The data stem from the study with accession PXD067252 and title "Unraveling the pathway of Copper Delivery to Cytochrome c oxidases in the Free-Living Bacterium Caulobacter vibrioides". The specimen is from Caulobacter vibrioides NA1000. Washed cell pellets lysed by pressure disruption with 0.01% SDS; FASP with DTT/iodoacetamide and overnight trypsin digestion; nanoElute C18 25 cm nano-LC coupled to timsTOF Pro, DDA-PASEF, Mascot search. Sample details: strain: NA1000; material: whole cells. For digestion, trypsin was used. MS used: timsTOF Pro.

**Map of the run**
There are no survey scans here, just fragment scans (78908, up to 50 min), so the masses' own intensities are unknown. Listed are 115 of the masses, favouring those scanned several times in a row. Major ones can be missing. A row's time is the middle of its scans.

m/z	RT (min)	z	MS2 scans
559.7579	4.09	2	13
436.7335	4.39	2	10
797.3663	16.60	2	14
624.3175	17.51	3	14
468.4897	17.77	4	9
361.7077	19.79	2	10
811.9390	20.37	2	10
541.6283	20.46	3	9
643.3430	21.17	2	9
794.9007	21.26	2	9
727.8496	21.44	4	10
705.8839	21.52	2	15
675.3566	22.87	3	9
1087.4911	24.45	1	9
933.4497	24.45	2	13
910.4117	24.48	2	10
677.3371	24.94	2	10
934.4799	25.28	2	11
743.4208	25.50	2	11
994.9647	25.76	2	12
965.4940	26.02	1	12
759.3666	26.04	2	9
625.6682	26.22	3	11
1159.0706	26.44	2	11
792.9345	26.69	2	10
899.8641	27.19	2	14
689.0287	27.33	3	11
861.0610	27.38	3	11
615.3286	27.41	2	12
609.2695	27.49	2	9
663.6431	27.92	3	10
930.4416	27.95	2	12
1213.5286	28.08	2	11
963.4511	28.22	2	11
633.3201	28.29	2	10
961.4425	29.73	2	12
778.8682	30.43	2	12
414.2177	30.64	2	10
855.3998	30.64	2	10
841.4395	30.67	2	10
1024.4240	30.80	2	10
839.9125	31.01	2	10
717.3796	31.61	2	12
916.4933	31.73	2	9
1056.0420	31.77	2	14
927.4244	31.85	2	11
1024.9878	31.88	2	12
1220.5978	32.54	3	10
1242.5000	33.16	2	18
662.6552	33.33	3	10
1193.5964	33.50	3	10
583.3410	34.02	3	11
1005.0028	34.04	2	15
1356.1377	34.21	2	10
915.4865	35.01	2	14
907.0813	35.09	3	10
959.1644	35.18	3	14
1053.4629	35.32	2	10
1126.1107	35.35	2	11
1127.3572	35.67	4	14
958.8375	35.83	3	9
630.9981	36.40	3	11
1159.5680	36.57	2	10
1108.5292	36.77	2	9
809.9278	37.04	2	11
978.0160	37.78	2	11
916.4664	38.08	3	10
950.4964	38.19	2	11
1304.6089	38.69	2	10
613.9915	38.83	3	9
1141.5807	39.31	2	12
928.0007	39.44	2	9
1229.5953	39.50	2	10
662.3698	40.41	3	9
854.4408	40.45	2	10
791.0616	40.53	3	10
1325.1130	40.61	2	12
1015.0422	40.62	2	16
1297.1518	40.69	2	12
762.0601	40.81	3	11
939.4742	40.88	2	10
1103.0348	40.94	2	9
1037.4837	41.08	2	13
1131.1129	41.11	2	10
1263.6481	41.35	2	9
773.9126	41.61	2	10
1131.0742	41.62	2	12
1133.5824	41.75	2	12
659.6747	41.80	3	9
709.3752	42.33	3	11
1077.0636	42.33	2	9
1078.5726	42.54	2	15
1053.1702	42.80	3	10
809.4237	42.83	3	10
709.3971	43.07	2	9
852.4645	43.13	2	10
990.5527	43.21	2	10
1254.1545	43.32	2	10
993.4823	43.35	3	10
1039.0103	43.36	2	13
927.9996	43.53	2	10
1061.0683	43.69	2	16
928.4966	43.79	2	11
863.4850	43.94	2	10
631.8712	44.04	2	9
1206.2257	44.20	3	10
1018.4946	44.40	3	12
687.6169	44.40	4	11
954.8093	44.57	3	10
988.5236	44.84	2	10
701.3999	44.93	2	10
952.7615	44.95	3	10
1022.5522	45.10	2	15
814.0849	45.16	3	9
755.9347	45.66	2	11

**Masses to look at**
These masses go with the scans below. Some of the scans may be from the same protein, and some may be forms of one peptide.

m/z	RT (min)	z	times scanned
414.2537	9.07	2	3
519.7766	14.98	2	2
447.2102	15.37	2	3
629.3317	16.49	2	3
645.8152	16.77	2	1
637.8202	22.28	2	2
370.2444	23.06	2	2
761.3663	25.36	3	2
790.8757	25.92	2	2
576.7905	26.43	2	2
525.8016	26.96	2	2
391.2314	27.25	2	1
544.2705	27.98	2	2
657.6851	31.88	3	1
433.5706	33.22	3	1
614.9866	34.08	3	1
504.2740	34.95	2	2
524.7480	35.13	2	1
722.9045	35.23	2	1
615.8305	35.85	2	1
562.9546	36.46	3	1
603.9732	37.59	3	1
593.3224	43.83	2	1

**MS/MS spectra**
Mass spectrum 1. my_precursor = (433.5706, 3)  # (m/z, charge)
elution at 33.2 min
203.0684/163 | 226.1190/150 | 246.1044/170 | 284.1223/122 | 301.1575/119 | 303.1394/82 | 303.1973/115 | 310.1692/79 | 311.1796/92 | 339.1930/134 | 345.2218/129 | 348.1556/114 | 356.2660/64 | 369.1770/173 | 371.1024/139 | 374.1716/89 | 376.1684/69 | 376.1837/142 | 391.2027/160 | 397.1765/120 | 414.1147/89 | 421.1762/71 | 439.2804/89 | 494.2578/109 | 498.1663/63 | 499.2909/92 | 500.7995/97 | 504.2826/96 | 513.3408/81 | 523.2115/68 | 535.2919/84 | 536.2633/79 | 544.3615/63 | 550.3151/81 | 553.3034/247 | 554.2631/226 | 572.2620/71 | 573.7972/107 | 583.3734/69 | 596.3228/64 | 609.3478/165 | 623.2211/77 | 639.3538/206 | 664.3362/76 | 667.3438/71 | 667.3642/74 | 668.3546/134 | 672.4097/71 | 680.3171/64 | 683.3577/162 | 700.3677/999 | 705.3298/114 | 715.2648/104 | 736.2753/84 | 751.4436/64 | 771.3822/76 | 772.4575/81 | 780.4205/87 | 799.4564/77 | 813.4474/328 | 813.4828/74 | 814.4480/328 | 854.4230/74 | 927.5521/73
Ion assignments: [(553.30, "y4"), (700.37, "y5"), (813.45, "y6"), (499.29, "y8++"), (535.29, "y4-H2O"), (536.26, "y4-NH3"), (284.12, "b3-H2O"), (376.18, "int LFD"), (504.28, "int LFDK"), (554.26, "int FDKY"), (814.45, "y6 13C")]
Top candidate: VSDALLFDKYK, probability 90%
Protein: LPS-assembly protein LptD (lptD, A0A0H3CA88)

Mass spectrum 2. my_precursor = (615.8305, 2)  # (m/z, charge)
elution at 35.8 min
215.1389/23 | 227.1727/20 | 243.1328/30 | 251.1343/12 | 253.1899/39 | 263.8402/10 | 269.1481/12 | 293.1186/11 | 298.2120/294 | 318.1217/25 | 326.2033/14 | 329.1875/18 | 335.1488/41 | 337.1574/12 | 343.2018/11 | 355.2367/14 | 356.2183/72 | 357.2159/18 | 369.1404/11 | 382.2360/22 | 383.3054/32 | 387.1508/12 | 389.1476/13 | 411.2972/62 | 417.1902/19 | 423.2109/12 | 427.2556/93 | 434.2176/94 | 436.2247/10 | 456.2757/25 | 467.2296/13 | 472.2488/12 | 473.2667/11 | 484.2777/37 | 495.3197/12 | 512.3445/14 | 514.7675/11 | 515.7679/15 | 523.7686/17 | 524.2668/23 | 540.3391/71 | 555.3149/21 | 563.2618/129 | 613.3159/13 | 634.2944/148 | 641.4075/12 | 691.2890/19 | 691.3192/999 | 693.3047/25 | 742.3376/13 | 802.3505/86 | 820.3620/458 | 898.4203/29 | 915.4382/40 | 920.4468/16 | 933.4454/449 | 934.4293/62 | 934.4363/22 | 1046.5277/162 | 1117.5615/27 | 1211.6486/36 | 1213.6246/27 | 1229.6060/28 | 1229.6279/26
Ion assignments: [(335.15, "y2"), (434.22, "y3"), (563.26, "y4"), (634.29, "y5"), (691.32, "y6"), (820.36, "y7"), (933.45, "y8"), (467.23, "y8++"), (1046.53, "y9"), (523.77, "y9++"), (1117.56, "y10"), (298.21, "b3"), (411.30, "b4"), (540.34, "b5"), (318.12, "y2-NH3"), (417.19, "y3-NH3"), (337.16, "y6-H2O++"), (802.35, "y7-H2O"), (915.44, "y8-H2O"), (514.77, "y9-H2O++"), (512.34, "a5"), (215.14, "int LE-CO"), (243.13, "int LE"), (356.22, "int LLE"), (387.15, "int EGAE"), (389.15, "int EVC(cam)"), (427.26, "int ALLE")]
Top candidate: LALLEGAEVC(cam)R, probability 99%
Protein: O-succinylhomoserine sulfhydrylase (metZ, A0A0H3C9I9)

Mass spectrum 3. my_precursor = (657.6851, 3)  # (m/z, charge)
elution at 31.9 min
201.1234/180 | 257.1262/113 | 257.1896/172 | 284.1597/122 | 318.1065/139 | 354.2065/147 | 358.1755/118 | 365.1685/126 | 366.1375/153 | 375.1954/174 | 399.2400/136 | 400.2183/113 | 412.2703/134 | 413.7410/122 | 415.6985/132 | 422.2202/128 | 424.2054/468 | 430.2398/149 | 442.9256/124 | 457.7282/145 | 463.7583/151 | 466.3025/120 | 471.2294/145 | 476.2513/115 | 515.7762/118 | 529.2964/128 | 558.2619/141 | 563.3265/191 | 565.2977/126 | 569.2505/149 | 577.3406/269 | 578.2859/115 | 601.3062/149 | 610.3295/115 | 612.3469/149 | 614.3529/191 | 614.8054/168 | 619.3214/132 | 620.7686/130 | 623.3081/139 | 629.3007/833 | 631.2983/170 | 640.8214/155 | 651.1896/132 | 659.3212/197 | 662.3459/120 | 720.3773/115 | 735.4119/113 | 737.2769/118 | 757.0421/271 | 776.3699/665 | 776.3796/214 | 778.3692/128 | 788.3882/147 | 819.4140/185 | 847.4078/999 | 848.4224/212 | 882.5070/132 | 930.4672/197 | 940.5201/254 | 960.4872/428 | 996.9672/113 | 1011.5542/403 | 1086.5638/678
Ion assignments: [(412.27, "y3"), (612.35, "y5"), (413.74, "y7++"), (940.52, "y8"), (1011.55, "y9"), (471.23, "b4"), (558.26, "b5"), (629.30, "b6"), (776.37, "b7"), (847.41, "b8"), (424.21, "b8++"), (960.49, "b9"), (354.21, "y6-H2O++"), (415.70, "b8-NH3++"), (614.81, "b12-H2O++"), (601.31, "a6"), (819.41, "a8"), (400.22, "int LANT")]
Top candidate: RQADSAFALANTIAEHKK, probability 99%
Protein: O-succinylhomoserine sulfhydrylase (metZ, A0A0H3C9I9)

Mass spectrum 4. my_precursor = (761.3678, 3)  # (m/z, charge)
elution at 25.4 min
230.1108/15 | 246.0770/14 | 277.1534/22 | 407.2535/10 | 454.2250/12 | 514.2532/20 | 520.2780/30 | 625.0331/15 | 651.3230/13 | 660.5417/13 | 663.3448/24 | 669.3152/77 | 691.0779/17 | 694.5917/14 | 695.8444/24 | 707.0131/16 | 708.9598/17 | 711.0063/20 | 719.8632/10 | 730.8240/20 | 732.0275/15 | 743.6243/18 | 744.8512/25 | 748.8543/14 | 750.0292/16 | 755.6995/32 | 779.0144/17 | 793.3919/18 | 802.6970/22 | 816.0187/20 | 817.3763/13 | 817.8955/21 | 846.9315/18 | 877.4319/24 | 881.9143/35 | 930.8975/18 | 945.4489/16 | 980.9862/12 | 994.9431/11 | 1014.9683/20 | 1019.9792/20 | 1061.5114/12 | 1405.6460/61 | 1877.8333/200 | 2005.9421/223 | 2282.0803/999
Ion assignments: [(1405.65, "y12"), (817.38, "y14++"), (881.91, "y15++"), (1877.83, "y16"), (2005.94, "y17"), (669.32, "y17+++"), (707.01, "y18+++"), (277.15, "b2"), (520.28, "b4"), (877.43, "b7"), (930.90, "y16-NH3++"), (994.94, "y17-NH3++"), (945.45, "b16-H2O++"), (755.70, "precursor-NH3+++"), (2282.08, "precursor")]
Top candidate: YLKDELDANGNRQENFEAR, probability 90%
Protein: LPS-assembly protein LptD (lptD, A0A0H3CA88)

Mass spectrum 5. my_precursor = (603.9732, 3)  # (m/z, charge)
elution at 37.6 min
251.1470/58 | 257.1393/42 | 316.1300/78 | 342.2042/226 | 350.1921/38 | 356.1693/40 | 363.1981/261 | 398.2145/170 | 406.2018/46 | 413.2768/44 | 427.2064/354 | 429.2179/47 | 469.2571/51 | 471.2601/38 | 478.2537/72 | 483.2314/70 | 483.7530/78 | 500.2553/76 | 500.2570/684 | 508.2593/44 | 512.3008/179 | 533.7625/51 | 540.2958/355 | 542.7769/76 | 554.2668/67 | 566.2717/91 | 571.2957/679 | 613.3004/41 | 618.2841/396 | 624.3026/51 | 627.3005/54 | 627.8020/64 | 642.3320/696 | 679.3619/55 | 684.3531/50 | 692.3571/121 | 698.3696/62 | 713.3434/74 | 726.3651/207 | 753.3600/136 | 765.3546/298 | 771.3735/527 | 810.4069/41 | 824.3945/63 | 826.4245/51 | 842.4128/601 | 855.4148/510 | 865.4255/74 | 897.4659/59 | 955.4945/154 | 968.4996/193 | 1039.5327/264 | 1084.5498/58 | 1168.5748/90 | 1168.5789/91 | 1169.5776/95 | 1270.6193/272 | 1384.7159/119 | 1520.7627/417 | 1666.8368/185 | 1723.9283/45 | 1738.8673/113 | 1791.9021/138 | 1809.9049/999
Ion assignments: [(363.20, "y3"), (500.26, "y4"), (571.30, "y5"), (642.33, "y6"), (771.37, "y7"), (842.41, "y8"), (955.49, "y9"), (478.25, "y9++"), (1084.55, "y10"), (542.78, "y10++"), (1270.62, "y11"), (692.36, "y12++"), (1520.76, "y13"), (1738.87, "y15"), (427.21, "b4"), (540.30, "b5"), (726.37, "b6"), (855.41, "b7"), (968.50, "b8"), (1039.53, "b9"), (1168.58, "b10"), (483.23, "y4-NH3"), (554.27, "y5-NH3"), (753.36, "y7-H2O"), (824.39, "y8-H2O"), (533.76, "y10-H2O++"), (627.30, "y11-NH3++"), (512.30, "a5"), (1809.90, "precursor"), (316.13, "int WE"), (356.17, "int AFH"), (469.26, "int AFHL"), (566.27, "int HLWE"), (627.80, "y11-NH3++ 13C"), (1169.58, "b10 13C")]
Top candidate: AAFHLWEIAEAAHSTR, probability 99%
Protein: Citrate lyase beta chain/citryl-CoA lyase subunit (CCNA_03774, A0A0H3CCF9)

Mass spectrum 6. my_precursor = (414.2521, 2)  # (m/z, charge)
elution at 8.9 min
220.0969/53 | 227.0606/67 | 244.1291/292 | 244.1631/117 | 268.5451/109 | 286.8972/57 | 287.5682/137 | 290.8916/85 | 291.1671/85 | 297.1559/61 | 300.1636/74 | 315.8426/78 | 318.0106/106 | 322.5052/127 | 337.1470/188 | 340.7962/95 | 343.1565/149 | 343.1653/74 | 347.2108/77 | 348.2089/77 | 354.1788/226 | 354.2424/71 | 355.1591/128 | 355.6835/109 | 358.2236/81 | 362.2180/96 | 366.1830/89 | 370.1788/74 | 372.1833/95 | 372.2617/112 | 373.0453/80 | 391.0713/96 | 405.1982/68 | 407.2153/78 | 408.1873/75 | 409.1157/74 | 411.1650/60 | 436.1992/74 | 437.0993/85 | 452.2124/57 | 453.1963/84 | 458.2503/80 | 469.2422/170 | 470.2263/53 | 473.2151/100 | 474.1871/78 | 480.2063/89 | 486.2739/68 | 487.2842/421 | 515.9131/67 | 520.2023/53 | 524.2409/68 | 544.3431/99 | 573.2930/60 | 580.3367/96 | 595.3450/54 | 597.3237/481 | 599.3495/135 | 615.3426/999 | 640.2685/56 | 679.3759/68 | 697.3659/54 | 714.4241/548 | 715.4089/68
Ion assignments: [(244.16, "y2"), (372.26, "y3"), (487.28, "y4"), (615.34, "y5"), (714.42, "y6"), (597.32, "y5-H2O"), (343.16, "int VQD"), (372.18, "int QDK")]
Top candidate: IVQDKPK, probability 98%
Protein: LPS-assembly protein LptD (lptD, A0A0H3CA88)

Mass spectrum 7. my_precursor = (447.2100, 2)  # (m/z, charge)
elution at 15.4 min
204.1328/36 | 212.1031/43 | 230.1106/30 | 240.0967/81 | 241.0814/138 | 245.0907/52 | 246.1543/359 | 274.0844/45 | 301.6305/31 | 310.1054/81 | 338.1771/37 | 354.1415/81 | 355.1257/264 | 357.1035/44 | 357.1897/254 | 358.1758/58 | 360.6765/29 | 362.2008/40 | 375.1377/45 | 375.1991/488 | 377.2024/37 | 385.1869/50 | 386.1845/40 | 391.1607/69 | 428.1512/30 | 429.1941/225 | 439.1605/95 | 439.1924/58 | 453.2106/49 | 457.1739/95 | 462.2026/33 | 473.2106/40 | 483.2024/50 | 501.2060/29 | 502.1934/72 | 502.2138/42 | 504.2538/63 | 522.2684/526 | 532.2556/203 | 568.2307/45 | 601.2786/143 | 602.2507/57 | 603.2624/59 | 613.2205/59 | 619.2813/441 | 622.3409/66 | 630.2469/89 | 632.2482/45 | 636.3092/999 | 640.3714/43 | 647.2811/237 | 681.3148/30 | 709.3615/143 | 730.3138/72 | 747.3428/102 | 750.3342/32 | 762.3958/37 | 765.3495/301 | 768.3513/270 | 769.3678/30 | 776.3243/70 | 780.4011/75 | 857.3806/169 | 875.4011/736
Ion assignments: [(246.15, "y2"), (375.20, "y3"), (522.27, "y4"), (636.31, "y5"), (765.35, "y6"), (357.19, "y3-H2O"), (358.18, "y3-NH3"), (504.25, "y4-H2O"), (619.28, "y5-NH3"), (747.34, "y6-H2O"), (240.10, "b2-H2O"), (241.08, "b2-NH3"), (354.14, "b3-H2O"), (355.13, "b3-NH3"), (501.21, "b4-H2O"), (502.19, "b4-NH3"), (630.25, "b5-H2O"), (230.11, "a2"), (391.16, "int ENF")]
Top candidate: QENFEAR, probability 99%
Protein: LPS-assembly protein LptD (lptD, A0A0H3CA88)

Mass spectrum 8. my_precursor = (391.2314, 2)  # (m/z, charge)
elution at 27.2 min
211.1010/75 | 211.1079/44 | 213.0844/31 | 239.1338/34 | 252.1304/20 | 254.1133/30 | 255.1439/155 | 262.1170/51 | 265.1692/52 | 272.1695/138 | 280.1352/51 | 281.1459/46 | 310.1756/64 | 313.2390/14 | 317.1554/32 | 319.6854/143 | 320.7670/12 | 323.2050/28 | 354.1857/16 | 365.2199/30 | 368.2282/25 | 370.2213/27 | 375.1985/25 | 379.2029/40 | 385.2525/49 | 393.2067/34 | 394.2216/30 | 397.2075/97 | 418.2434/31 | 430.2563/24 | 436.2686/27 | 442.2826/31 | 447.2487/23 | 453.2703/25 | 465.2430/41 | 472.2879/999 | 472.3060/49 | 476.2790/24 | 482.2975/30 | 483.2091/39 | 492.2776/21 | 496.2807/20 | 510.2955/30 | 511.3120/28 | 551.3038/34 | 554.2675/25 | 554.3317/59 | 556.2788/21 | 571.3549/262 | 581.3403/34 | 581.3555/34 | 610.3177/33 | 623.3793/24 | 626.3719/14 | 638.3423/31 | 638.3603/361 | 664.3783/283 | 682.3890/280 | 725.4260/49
Ion assignments: [(472.29, "y4"), (571.35, "y5"), (211.11, "b2"), (310.18, "b3"), (554.33, "y5-NH3")]
Top candidate: (pyro)-QVVPVTR, probability 55%
Protein: Gluconate kinase (B7Z12_06875, A0A258DAB5), if the peptide is right

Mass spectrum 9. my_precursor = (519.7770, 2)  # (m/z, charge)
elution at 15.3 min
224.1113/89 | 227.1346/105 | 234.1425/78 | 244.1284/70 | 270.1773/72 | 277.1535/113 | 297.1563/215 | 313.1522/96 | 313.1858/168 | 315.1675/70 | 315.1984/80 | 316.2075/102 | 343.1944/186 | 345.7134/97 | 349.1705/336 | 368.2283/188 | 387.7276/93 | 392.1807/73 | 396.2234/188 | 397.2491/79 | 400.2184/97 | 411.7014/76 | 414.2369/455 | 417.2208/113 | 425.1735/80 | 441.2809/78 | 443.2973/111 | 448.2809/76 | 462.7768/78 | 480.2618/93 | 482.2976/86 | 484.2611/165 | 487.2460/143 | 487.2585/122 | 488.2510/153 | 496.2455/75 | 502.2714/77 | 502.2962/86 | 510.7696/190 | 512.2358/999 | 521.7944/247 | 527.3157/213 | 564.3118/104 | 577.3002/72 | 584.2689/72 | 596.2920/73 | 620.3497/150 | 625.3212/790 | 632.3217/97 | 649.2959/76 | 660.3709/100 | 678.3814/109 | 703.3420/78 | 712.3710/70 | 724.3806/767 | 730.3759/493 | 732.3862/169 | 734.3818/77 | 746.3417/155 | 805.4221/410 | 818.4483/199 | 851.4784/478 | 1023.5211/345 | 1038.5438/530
Ion assignments: [(234.14, "y2"), (349.17, "y3"), (512.24, "y4"), (625.32, "y5"), (724.38, "y6"), (484.26, "y8++"), (315.17, "b3"), (414.24, "b4"), (527.32, "b5"), (805.42, "b7"), (297.16, "b3-H2O"), (396.22, "b4-H2O"), (510.77, "precursor-H2O++"), (1038.54, "precursor"), (244.13, "int DK"), (277.15, "int IY"), (392.18, "int IYD")]
Top candidate: ADKVIYDSK, probability 99%
Protein: LPS-assembly protein LptD (lptD, A0A0H3CA88)

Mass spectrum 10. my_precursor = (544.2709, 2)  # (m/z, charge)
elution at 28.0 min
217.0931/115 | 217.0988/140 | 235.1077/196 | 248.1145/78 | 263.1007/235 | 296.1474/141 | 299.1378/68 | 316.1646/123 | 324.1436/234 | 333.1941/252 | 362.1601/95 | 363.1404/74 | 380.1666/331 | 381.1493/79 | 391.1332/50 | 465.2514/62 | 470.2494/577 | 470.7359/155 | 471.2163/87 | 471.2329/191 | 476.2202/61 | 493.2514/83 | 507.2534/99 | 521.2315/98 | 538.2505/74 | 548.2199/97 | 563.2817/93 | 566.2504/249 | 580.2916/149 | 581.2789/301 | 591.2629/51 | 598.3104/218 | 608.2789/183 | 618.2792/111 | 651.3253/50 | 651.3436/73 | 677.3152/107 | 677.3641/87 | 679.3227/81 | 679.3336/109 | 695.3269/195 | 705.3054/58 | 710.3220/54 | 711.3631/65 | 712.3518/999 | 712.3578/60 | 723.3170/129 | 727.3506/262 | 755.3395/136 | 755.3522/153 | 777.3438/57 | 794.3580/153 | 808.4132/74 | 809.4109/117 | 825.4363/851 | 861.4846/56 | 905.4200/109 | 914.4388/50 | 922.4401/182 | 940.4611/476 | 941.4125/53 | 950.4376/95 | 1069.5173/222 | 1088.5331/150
Ion assignments: [(333.19, "y2"), (470.25, "y3"), (598.31, "y4"), (712.35, "y5"), (825.44, "y6"), (940.46, "y7"), (470.74, "y7++"), (263.10, "b2"), (618.28, "b5"), (755.35, "b6"), (941.41, "b7"), (471.22, "b7++"), (316.16, "y2-NH3"), (581.28, "y4-NH3"), (695.33, "y5-NH3"), (808.41, "y6-NH3"), (922.44, "y7-H2O"), (235.11, "a2"), (727.35, "a6"), (324.14, "int HW"), (380.17, "int NQH"), (493.25, "int INQH"), (566.25, "int NQHW")]
Top candidate: FDINQHWK, probability 99%
Protein: LPS-assembly protein LptD (lptD, A0A0H3CA88)

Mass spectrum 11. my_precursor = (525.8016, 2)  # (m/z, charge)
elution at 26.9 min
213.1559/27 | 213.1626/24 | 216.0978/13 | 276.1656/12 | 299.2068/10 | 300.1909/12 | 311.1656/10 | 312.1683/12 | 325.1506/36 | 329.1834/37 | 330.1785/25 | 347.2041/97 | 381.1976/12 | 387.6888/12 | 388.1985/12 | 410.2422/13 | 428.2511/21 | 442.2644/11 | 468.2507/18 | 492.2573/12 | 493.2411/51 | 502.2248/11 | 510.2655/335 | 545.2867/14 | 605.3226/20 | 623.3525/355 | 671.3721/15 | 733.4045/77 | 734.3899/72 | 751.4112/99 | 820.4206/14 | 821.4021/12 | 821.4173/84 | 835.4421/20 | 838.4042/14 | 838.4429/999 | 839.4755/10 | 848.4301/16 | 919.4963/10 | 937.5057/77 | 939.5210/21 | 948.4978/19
Ion assignments: [(276.17, "y2"), (347.20, "y3"), (510.27, "y4"), (623.35, "y5"), (751.41, "y6"), (838.44, "y7"), (937.51, "y8"), (213.16, "b2"), (300.19, "b3"), (428.25, "b4"), (330.18, "y3-NH3"), (492.26, "y4-H2O"), (493.24, "y4-NH3"), (733.40, "y6-H2O"), (734.39, "y6-NH3"), (820.42, "y7-H2O"), (821.42, "y7-NH3"), (919.50, "y8-H2O"), (410.24, "b4-H2O"), (216.10, "int SQ"), (329.18, "int SQL")]
Top candidate: LVSQLYATR, probability 99%
Protein: LPS-assembly protein LptD (lptD, A0A0H3CA88)

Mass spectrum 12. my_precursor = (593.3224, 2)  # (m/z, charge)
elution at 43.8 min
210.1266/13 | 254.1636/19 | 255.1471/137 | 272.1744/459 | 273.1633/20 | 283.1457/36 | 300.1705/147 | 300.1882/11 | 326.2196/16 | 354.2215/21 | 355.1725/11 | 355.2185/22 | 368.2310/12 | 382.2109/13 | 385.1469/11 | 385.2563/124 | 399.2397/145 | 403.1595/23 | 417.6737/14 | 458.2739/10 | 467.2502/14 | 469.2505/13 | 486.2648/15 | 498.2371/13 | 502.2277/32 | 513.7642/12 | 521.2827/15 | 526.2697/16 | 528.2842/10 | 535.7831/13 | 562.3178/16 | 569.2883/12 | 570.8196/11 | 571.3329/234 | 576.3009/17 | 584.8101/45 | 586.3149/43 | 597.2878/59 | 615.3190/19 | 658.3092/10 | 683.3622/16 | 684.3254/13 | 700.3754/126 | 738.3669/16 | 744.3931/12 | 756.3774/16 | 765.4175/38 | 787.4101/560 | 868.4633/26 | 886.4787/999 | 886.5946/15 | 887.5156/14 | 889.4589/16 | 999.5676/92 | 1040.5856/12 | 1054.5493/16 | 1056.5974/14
Ion assignments: [(272.17, "y2"), (385.26, "y3"), (571.33, "y4"), (700.38, "y5"), (787.41, "y6"), (886.48, "y7"), (999.57, "y8"), (300.17, "b2"), (399.24, "b3"), (486.26, "b4"), (615.32, "b5"), (254.16, "y2-H2O"), (255.15, "y2-NH3"), (368.23, "y3-NH3"), (683.36, "y5-NH3"), (868.46, "y7-H2O"), (458.27, "a4"), (584.81, "precursor-NH3++"), (403.16, "int SEW"), (502.23, "int VSEW"), (526.27, "int EWLP")]
Top candidate: WIVSEWLPR, probability 99%
Protein: O-succinylhomoserine sulfhydrylase (metZ, A0A0H3C9I9)

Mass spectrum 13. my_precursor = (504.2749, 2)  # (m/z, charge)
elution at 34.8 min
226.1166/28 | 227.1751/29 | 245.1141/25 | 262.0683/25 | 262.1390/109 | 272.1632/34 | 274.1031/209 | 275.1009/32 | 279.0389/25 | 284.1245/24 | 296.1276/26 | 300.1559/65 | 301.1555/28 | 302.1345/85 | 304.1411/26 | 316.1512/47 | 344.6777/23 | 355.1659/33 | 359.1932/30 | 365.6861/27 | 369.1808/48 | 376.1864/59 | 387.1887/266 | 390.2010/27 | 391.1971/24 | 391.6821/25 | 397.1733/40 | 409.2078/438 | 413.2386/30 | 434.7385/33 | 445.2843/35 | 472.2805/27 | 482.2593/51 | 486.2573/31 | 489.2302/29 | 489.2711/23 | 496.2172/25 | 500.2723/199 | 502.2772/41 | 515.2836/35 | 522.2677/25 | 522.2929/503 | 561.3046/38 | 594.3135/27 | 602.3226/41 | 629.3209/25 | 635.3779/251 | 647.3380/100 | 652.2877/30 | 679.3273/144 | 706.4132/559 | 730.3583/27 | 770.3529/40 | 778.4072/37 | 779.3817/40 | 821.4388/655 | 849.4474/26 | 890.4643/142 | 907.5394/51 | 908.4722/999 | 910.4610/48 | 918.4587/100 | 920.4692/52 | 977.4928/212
Ion assignments: [(262.14, "y2"), (409.21, "y3"), (522.29, "y4"), (635.38, "y5"), (706.41, "y6"), (821.44, "y7"), (908.47, "y8"), (302.13, "b3"), (486.26, "b5"), (245.11, "y2-NH3"), (391.20, "y3-H2O"), (890.46, "y8-H2O"), (284.12, "b3-H2O"), (355.17, "b4-H2O"), (227.18, "int LL"), (274.10, "int SDA"), (300.16, "int DAL"), (376.19, "int LFD"), (387.19, "int SDAL"), (413.24, "int DALL"), (445.28, "int ALLF"), (489.27, "int LLFD")]
Top candidate: VSDALLFDK, probability 99%
Protein: LPS-assembly protein LptD (lptD, A0A0H3CA88)

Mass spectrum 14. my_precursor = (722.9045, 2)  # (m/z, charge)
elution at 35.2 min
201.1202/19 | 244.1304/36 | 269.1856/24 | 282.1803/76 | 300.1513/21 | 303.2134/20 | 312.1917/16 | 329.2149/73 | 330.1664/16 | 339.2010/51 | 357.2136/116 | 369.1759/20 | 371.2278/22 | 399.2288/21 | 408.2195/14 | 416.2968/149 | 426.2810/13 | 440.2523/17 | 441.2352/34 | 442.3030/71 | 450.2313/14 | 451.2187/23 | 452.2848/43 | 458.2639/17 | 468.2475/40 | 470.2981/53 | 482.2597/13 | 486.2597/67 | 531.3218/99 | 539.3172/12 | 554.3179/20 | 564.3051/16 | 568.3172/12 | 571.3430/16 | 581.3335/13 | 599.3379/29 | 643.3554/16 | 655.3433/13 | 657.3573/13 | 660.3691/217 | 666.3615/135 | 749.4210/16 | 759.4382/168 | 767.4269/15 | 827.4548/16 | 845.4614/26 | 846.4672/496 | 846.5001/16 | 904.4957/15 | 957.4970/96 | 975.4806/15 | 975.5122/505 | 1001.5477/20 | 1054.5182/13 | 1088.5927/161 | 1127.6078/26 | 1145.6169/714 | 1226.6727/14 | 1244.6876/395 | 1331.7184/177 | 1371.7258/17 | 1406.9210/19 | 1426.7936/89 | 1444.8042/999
Ion assignments: [(303.21, "y2"), (416.30, "y3"), (531.32, "y4"), (660.37, "y5"), (759.44, "y6"), (846.47, "y7"), (975.51, "y8"), (1088.59, "y9"), (1145.62, "y10"), (1244.69, "y11"), (1331.72, "y12"), (666.36, "y12++"), (201.12, "b2"), (357.21, "b4"), (470.30, "b5"), (599.34, "b6"), (957.50, "y8-H2O"), (1127.61, "y10-H2O"), (564.31, "y10-H2O++"), (1226.67, "y11-H2O"), (657.36, "y12-H2O++"), (282.18, "b3-H2O"), (339.20, "b4-H2O"), (452.28, "b5-H2O"), (581.33, "b6-H2O"), (767.43, "b8-H2O"), (442.30, "a5"), (571.34, "a6"), (1444.80, "precursor"), (244.13, "int SVG"), (330.17, "int LES"), (486.26, "int EDLK")]
Top candidate: LSVGLESVEDLKR, probability 99%
Protein: O-succinylhomoserine sulfhydrylase (metZ, A0A0H3C9I9)

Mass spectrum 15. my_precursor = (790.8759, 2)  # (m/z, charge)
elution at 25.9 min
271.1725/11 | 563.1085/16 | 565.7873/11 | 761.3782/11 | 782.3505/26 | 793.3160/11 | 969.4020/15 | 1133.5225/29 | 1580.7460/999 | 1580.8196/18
Ion assignments: [(969.40, "y7"), (1133.52, "b10"), (271.17, "y2-NH3"), (782.35, "precursor-NH3++"), (1580.75, "precursor")]
Top candidate: RDLGVAYQDDC(cam)IR, probability 60%
Protein: LPS-assembly protein LptD (lptD, A0A0H3CA88), if the peptide is right

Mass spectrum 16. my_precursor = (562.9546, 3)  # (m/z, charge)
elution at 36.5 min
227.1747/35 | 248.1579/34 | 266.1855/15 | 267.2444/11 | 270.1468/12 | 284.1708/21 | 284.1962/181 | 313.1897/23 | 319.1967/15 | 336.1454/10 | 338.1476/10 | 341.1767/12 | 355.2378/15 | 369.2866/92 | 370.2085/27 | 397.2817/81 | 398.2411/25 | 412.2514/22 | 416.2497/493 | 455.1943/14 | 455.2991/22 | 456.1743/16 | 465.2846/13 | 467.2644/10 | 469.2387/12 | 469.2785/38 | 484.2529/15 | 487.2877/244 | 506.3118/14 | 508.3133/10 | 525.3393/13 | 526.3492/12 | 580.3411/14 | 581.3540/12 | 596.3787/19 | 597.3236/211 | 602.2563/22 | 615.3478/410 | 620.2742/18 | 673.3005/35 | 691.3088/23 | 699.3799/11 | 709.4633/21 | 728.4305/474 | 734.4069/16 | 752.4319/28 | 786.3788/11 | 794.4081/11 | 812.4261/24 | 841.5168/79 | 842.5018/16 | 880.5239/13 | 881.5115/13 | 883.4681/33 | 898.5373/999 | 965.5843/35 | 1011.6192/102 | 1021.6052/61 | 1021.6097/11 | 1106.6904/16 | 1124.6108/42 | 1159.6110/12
Ion assignments: [(284.17, "y2"), (484.25, "y4"), (812.43, "y7"), (883.47, "y8"), (620.27, "b6"), (691.31, "b7"), (341.18, "y6-NH3++"), (794.41, "y7-H2O"), (455.19, "b5-H2O"), (456.17, "b5-NH3"), (602.26, "b6-H2O"), (673.30, "b7-H2O"), (786.38, "b8-H2O")]
Top candidate: QADSAFALANTIAEHK, probability 90%
Protein: O-succinylhomoserine sulfhydrylase (metZ, A0A0H3C9I9)
Looks chimeric with: LIGLIQAPATK (2+), giving b2 227.17, b3 284.20, y3 319.20, b4 397.28, y4 416.25, y5 487.29, y6 615.35, b7 709.46, y7 728.43, y8 841.52, y9 898.54, y10 1011.62

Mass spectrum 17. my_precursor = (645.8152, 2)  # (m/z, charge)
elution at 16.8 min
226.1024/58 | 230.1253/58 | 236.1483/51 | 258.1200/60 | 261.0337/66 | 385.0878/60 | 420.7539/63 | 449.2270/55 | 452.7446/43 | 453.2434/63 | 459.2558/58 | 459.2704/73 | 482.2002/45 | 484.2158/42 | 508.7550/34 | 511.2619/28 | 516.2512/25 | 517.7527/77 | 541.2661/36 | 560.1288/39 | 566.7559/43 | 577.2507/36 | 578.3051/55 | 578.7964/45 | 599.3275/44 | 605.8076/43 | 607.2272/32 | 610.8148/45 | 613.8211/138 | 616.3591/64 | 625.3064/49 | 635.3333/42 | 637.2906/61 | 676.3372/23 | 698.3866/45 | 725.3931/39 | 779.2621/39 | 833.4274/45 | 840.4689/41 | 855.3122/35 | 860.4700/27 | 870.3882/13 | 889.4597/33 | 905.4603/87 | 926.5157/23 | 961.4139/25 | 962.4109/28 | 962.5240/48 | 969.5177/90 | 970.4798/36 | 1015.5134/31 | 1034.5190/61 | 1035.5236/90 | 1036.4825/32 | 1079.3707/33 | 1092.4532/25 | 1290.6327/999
Ion assignments: [(459.26, "y4"), (833.43, "y7"), (452.74, "y8++"), (258.12, "b2"), (840.47, "y8-CH4SO"), (969.52, "y9-CH4SO"), (1015.51, "y9-H2O"), (508.76, "y9-NH3++"), (230.13, "a2"), (613.82, "precursor-CH4SO++"), (637.29, "precursor-NH3++"), (1290.63, "precursor")]
Top candidate: AWEAAM(ox)RPNTK, probability 90%
Protein: O-succinylhomoserine sulfhydrylase (metZ, A0A0H3C9I9)

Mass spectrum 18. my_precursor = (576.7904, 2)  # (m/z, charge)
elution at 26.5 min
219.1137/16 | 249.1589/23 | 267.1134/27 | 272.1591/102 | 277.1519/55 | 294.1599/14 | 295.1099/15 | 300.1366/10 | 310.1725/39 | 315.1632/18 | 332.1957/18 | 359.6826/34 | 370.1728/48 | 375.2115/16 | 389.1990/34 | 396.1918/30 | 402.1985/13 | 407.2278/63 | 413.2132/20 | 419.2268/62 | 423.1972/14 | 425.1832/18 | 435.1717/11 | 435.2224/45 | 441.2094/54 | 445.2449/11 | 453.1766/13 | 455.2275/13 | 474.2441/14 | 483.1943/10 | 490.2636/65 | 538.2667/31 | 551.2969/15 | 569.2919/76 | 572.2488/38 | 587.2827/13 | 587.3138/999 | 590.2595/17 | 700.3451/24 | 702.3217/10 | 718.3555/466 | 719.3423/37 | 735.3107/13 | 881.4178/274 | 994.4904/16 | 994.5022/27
Ion assignments: [(332.20, "y3"), (419.23, "y4"), (490.26, "y5"), (587.31, "y6"), (294.16, "y6++"), (718.36, "y7"), (359.68, "y7++"), (881.42, "y8"), (441.21, "y8++"), (994.50, "y9"), (272.16, "b3"), (435.22, "b4"), (315.16, "y3-NH3"), (402.20, "y4-NH3"), (700.35, "y7-H2O"), (407.23, "a4"), (249.16, "int LY-CO"), (277.15, "int LY"), (295.11, "int YM"), (300.14, "int MPA"), (370.17, "int PASN")]
Top candidate: SALYMPASNAK, probability 99%
Protein: Citrate lyase beta chain/citryl-CoA lyase subunit (CCNA_03774, A0A0H3CCF9)

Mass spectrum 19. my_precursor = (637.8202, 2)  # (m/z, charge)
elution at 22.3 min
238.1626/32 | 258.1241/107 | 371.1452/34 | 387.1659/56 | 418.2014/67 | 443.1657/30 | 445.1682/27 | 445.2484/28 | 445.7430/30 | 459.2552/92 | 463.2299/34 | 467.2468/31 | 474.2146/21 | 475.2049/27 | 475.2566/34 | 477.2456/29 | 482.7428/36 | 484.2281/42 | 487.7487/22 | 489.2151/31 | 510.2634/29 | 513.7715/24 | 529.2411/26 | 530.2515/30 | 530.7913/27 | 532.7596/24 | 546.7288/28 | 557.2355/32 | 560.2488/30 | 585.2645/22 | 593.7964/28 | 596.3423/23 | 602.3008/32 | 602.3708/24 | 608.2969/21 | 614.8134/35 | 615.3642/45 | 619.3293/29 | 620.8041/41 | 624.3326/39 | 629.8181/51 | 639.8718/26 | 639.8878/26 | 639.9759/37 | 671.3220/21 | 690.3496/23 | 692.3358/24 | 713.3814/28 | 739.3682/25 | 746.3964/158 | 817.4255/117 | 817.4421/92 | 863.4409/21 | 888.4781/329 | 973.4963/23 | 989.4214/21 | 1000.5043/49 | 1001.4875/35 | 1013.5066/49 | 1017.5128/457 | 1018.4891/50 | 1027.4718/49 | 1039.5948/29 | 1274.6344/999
Against scan 17, the neutral mass is about 15.99 Da lighter. Recurring here: scan 17's b2 and y4. Moved by the same mass: scan 17's y7 to 817.44.
Ion assignments: [(459.26, "y4"), (615.36, "y5"), (746.40, "y6"), (817.44, "y7"), (888.48, "y8"), (1017.51, "y9"), (602.30, "y10++"), (258.12, "b2"), (387.17, "b3"), (529.24, "b5"), (1027.47, "b9"), (593.80, "y10-NH3++"), (1274.63, "precursor")]
Top candidate: AWEAAMRPNTK, probability 99%
Protein: O-succinylhomoserine sulfhydrylase (metZ, A0A0H3C9I9)

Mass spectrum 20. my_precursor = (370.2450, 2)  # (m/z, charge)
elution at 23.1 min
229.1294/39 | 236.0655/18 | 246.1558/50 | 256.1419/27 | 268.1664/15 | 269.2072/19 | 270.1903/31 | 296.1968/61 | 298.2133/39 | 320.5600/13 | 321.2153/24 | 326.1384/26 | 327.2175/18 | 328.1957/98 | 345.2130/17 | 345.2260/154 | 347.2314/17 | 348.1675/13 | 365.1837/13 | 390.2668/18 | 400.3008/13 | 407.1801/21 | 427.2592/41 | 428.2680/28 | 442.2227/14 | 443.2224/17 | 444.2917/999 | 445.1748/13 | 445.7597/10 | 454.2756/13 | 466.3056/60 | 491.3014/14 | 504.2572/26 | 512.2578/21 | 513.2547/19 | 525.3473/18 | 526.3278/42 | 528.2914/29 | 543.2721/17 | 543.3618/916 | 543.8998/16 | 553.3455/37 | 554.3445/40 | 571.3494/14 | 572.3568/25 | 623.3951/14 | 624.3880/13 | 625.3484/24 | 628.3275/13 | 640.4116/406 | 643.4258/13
Ion assignments: [(246.16, "y2"), (345.23, "y3"), (444.29, "y4"), (543.36, "y5"), (640.41, "y6"), (296.20, "b3"), (229.13, "y2-NH3"), (328.20, "y3-NH3"), (526.33, "y5-NH3"), (298.21, "int VVV"), (466.31, "int PVVVA")]
Top candidate: VPVVVAR, probability 99%
Protein: LPS-assembly protein LptD (lptD, A0A0H3CA88)

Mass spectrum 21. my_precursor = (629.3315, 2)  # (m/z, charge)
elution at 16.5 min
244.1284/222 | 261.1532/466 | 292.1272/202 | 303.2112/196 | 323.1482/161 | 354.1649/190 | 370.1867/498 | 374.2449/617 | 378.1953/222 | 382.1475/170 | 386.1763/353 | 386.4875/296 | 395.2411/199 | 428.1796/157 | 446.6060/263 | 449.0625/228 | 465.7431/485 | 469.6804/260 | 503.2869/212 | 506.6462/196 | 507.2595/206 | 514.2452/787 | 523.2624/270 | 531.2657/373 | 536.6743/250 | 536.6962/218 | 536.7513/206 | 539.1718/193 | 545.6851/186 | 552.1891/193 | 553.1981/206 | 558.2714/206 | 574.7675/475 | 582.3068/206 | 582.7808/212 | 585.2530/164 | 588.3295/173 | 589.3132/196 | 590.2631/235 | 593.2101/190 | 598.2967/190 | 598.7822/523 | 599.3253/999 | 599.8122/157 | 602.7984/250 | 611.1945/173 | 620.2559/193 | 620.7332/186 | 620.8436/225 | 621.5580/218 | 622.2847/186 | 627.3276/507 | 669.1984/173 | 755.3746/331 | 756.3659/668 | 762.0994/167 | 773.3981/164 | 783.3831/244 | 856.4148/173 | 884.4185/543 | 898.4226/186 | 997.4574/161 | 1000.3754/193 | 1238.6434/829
Ion assignments: [(261.15, "y2"), (374.24, "y3"), (503.29, "y4"), (514.25, "b4"), (627.33, "b5"), (755.37, "b6"), (378.20, "b6++"), (884.42, "b7"), (244.13, "y2-NH3")]
Top candidate: RNENIQELNK, probability 99%
Protein: LPS-assembly protein LptD (lptD, A0A0H3CA88)

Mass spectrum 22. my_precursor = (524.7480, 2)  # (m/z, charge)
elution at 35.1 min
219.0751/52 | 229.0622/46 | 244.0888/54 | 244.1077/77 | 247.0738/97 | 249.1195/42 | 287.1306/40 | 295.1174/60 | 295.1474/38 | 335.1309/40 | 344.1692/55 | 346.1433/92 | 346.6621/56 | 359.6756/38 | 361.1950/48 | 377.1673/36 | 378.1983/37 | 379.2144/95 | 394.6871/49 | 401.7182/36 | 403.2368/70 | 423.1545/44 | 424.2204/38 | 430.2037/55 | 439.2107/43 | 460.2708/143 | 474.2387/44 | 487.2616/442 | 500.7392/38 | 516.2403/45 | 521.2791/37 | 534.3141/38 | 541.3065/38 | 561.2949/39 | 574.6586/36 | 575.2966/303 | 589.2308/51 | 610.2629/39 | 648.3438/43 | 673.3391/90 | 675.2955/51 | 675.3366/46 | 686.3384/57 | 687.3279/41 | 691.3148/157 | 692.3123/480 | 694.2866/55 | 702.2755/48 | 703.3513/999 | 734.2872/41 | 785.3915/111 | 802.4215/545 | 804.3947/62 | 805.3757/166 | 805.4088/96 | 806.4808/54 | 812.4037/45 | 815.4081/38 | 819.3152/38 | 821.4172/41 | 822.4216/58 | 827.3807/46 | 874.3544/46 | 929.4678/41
Ion assignments: [(361.20, "y2"), (460.27, "y3"), (575.30, "y4"), (703.35, "y5"), (802.42, "y6"), (401.72, "y6++"), (247.07, "b2"), (346.14, "b3"), (589.23, "b5"), (344.17, "y2-NH3"), (686.34, "y5-NH3"), (785.39, "y6-NH3"), (229.06, "b2-H2O"), (516.24, "precursor-NH3++")]
Top candidate: DMVQDVWR, probability 99%
Protein: LPS-assembly protein LptD (lptD, A0A0H3CA88)

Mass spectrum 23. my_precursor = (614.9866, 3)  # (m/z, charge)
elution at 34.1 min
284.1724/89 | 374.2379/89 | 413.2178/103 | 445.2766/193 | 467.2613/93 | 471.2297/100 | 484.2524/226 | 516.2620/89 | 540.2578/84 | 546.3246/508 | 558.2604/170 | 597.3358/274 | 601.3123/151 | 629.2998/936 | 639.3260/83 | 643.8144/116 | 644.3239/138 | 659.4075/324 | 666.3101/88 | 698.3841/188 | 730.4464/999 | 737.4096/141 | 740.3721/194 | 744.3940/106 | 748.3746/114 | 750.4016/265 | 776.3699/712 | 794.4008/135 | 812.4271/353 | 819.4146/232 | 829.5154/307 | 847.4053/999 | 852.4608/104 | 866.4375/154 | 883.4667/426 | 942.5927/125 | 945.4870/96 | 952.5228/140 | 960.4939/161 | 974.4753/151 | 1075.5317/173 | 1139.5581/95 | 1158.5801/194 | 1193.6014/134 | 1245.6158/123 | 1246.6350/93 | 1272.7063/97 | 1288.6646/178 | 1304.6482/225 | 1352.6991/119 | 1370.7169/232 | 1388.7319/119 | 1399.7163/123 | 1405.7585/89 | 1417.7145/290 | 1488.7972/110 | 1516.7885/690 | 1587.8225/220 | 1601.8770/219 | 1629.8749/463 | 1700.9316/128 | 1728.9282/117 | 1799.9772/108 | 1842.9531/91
Compared with scan 3, this peptide measures about 128.10 Da lighter. Shared peaks include scan 3's b4, b5, b6, b7, b8 and b9. Moved by the same mass: scan 3's y3 to 284.17 (y2 here), y5 to 484.25 (y4 here), y8 to 812.43 (y7 here), y9 to 883.47 (y8 here).
Ion assignments: [(284.17, "y2"), (413.22, "y3"), (484.25, "y4"), (597.34, "y5"), (698.38, "y6"), (812.43, "y7"), (883.47, "y8"), (471.23, "b4"), (558.26, "b5"), (629.30, "b6"), (776.37, "b7"), (847.41, "b8"), (960.49, "b9"), (516.26, "b10++"), (866.44, "y8-NH3"), (540.26, "b5-H2O"), (748.37, "a7"), (819.41, "a8"), (1842.95, "precursor")]
Top candidate: RQADSAFALANTIAEHK, probability 99%
Protein: O-succinylhomoserine sulfhydrylase (metZ, A0A0H3C9I9)
Looks chimeric with: VIGERPAGATPHTTQIVALTAGAVK (4+), giving y4 374.24, y5 445.28, y6 546.32, y7 659.41, y8 730.45, y9 829.52, b10 952.52, b14 1388.73, b15 1516.79, b16 1629.87, b18 1799.98

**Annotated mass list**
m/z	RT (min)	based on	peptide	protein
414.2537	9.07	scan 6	IVQDKPK	lptD
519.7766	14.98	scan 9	ADKVIYDSK	lptD
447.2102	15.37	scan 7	QENFEAR	lptD
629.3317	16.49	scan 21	RNENIQELNK	lptD
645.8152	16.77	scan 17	AWEAAM(ox)RPNTK	metZ
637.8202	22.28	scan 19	AWEAAMRPNTK	metZ
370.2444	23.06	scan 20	VPVVVAR	lptD
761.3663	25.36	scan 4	YLKDELDANGNRQENFEAR	lptD
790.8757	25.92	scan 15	RDLGVAYQDDC(cam)IR (uncertain)	lptD, if the peptide is right
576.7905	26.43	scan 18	SALYMPASNAK	Citrate lyase beta chain/citryl-CoA lyase subunit (A0A0H3CCF9)
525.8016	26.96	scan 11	LVSQLYATR	lptD
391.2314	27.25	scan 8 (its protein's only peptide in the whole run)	(pyro)-QVVPVTR (uncertain)	Gluconate kinase (A0A258DAB5), if the peptide is right (rests on one peptide)
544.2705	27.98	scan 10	FDINQHWK	lptD
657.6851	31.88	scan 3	RQADSAFALANTIAEHKK	metZ
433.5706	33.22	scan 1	VSDALLFDKYK	lptD
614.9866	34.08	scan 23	RQADSAFALANTIAEHK	metZ
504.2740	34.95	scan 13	VSDALLFDK	lptD
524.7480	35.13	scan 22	DMVQDVWR	lptD
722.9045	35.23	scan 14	LSVGLESVEDLKR	metZ
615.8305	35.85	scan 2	LALLEGAEVC(cam)R	metZ
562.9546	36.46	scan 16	QADSAFALANTIAEHK	metZ
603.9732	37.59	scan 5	AAFHLWEIAEAAHSTR	Citrate lyase beta chain/citryl-CoA lyase subunit (A0A0H3CCF9)
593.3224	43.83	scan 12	WIVSEWLPR	metZ

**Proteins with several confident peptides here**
- Scans 1, 4, 6, 7, 9, 10, 11, 13, 20, 21 and 22: 11 peptides of LPS-assembly protein LptD (lptD, A0A0H3CA88). These scans cover residues 102-110, 167-176, 200-206, 332-339, 347-357, 375-383, 571-577, 709-727 and 745-752 of its 809 residues. Scan 15 may belong here too.
- Scans 2, 3, 12, 14, 16, 17, 19 and 23: 7 peptides of O-succinylhomoserine sulfhydrylase (metZ, A0A0H3C9I9). These scans cover residues 73-83, 118-126, 141-151, 266-283 and 373-385 of its 394 residues.
- Scans 5 and 18: 2 peptides of Citrate lyase beta chain/citryl-CoA lyase subunit (CCNA_03774, A0A0H3CCF9). These scans cover residues 12-22 and 132-147 of its 295 residues.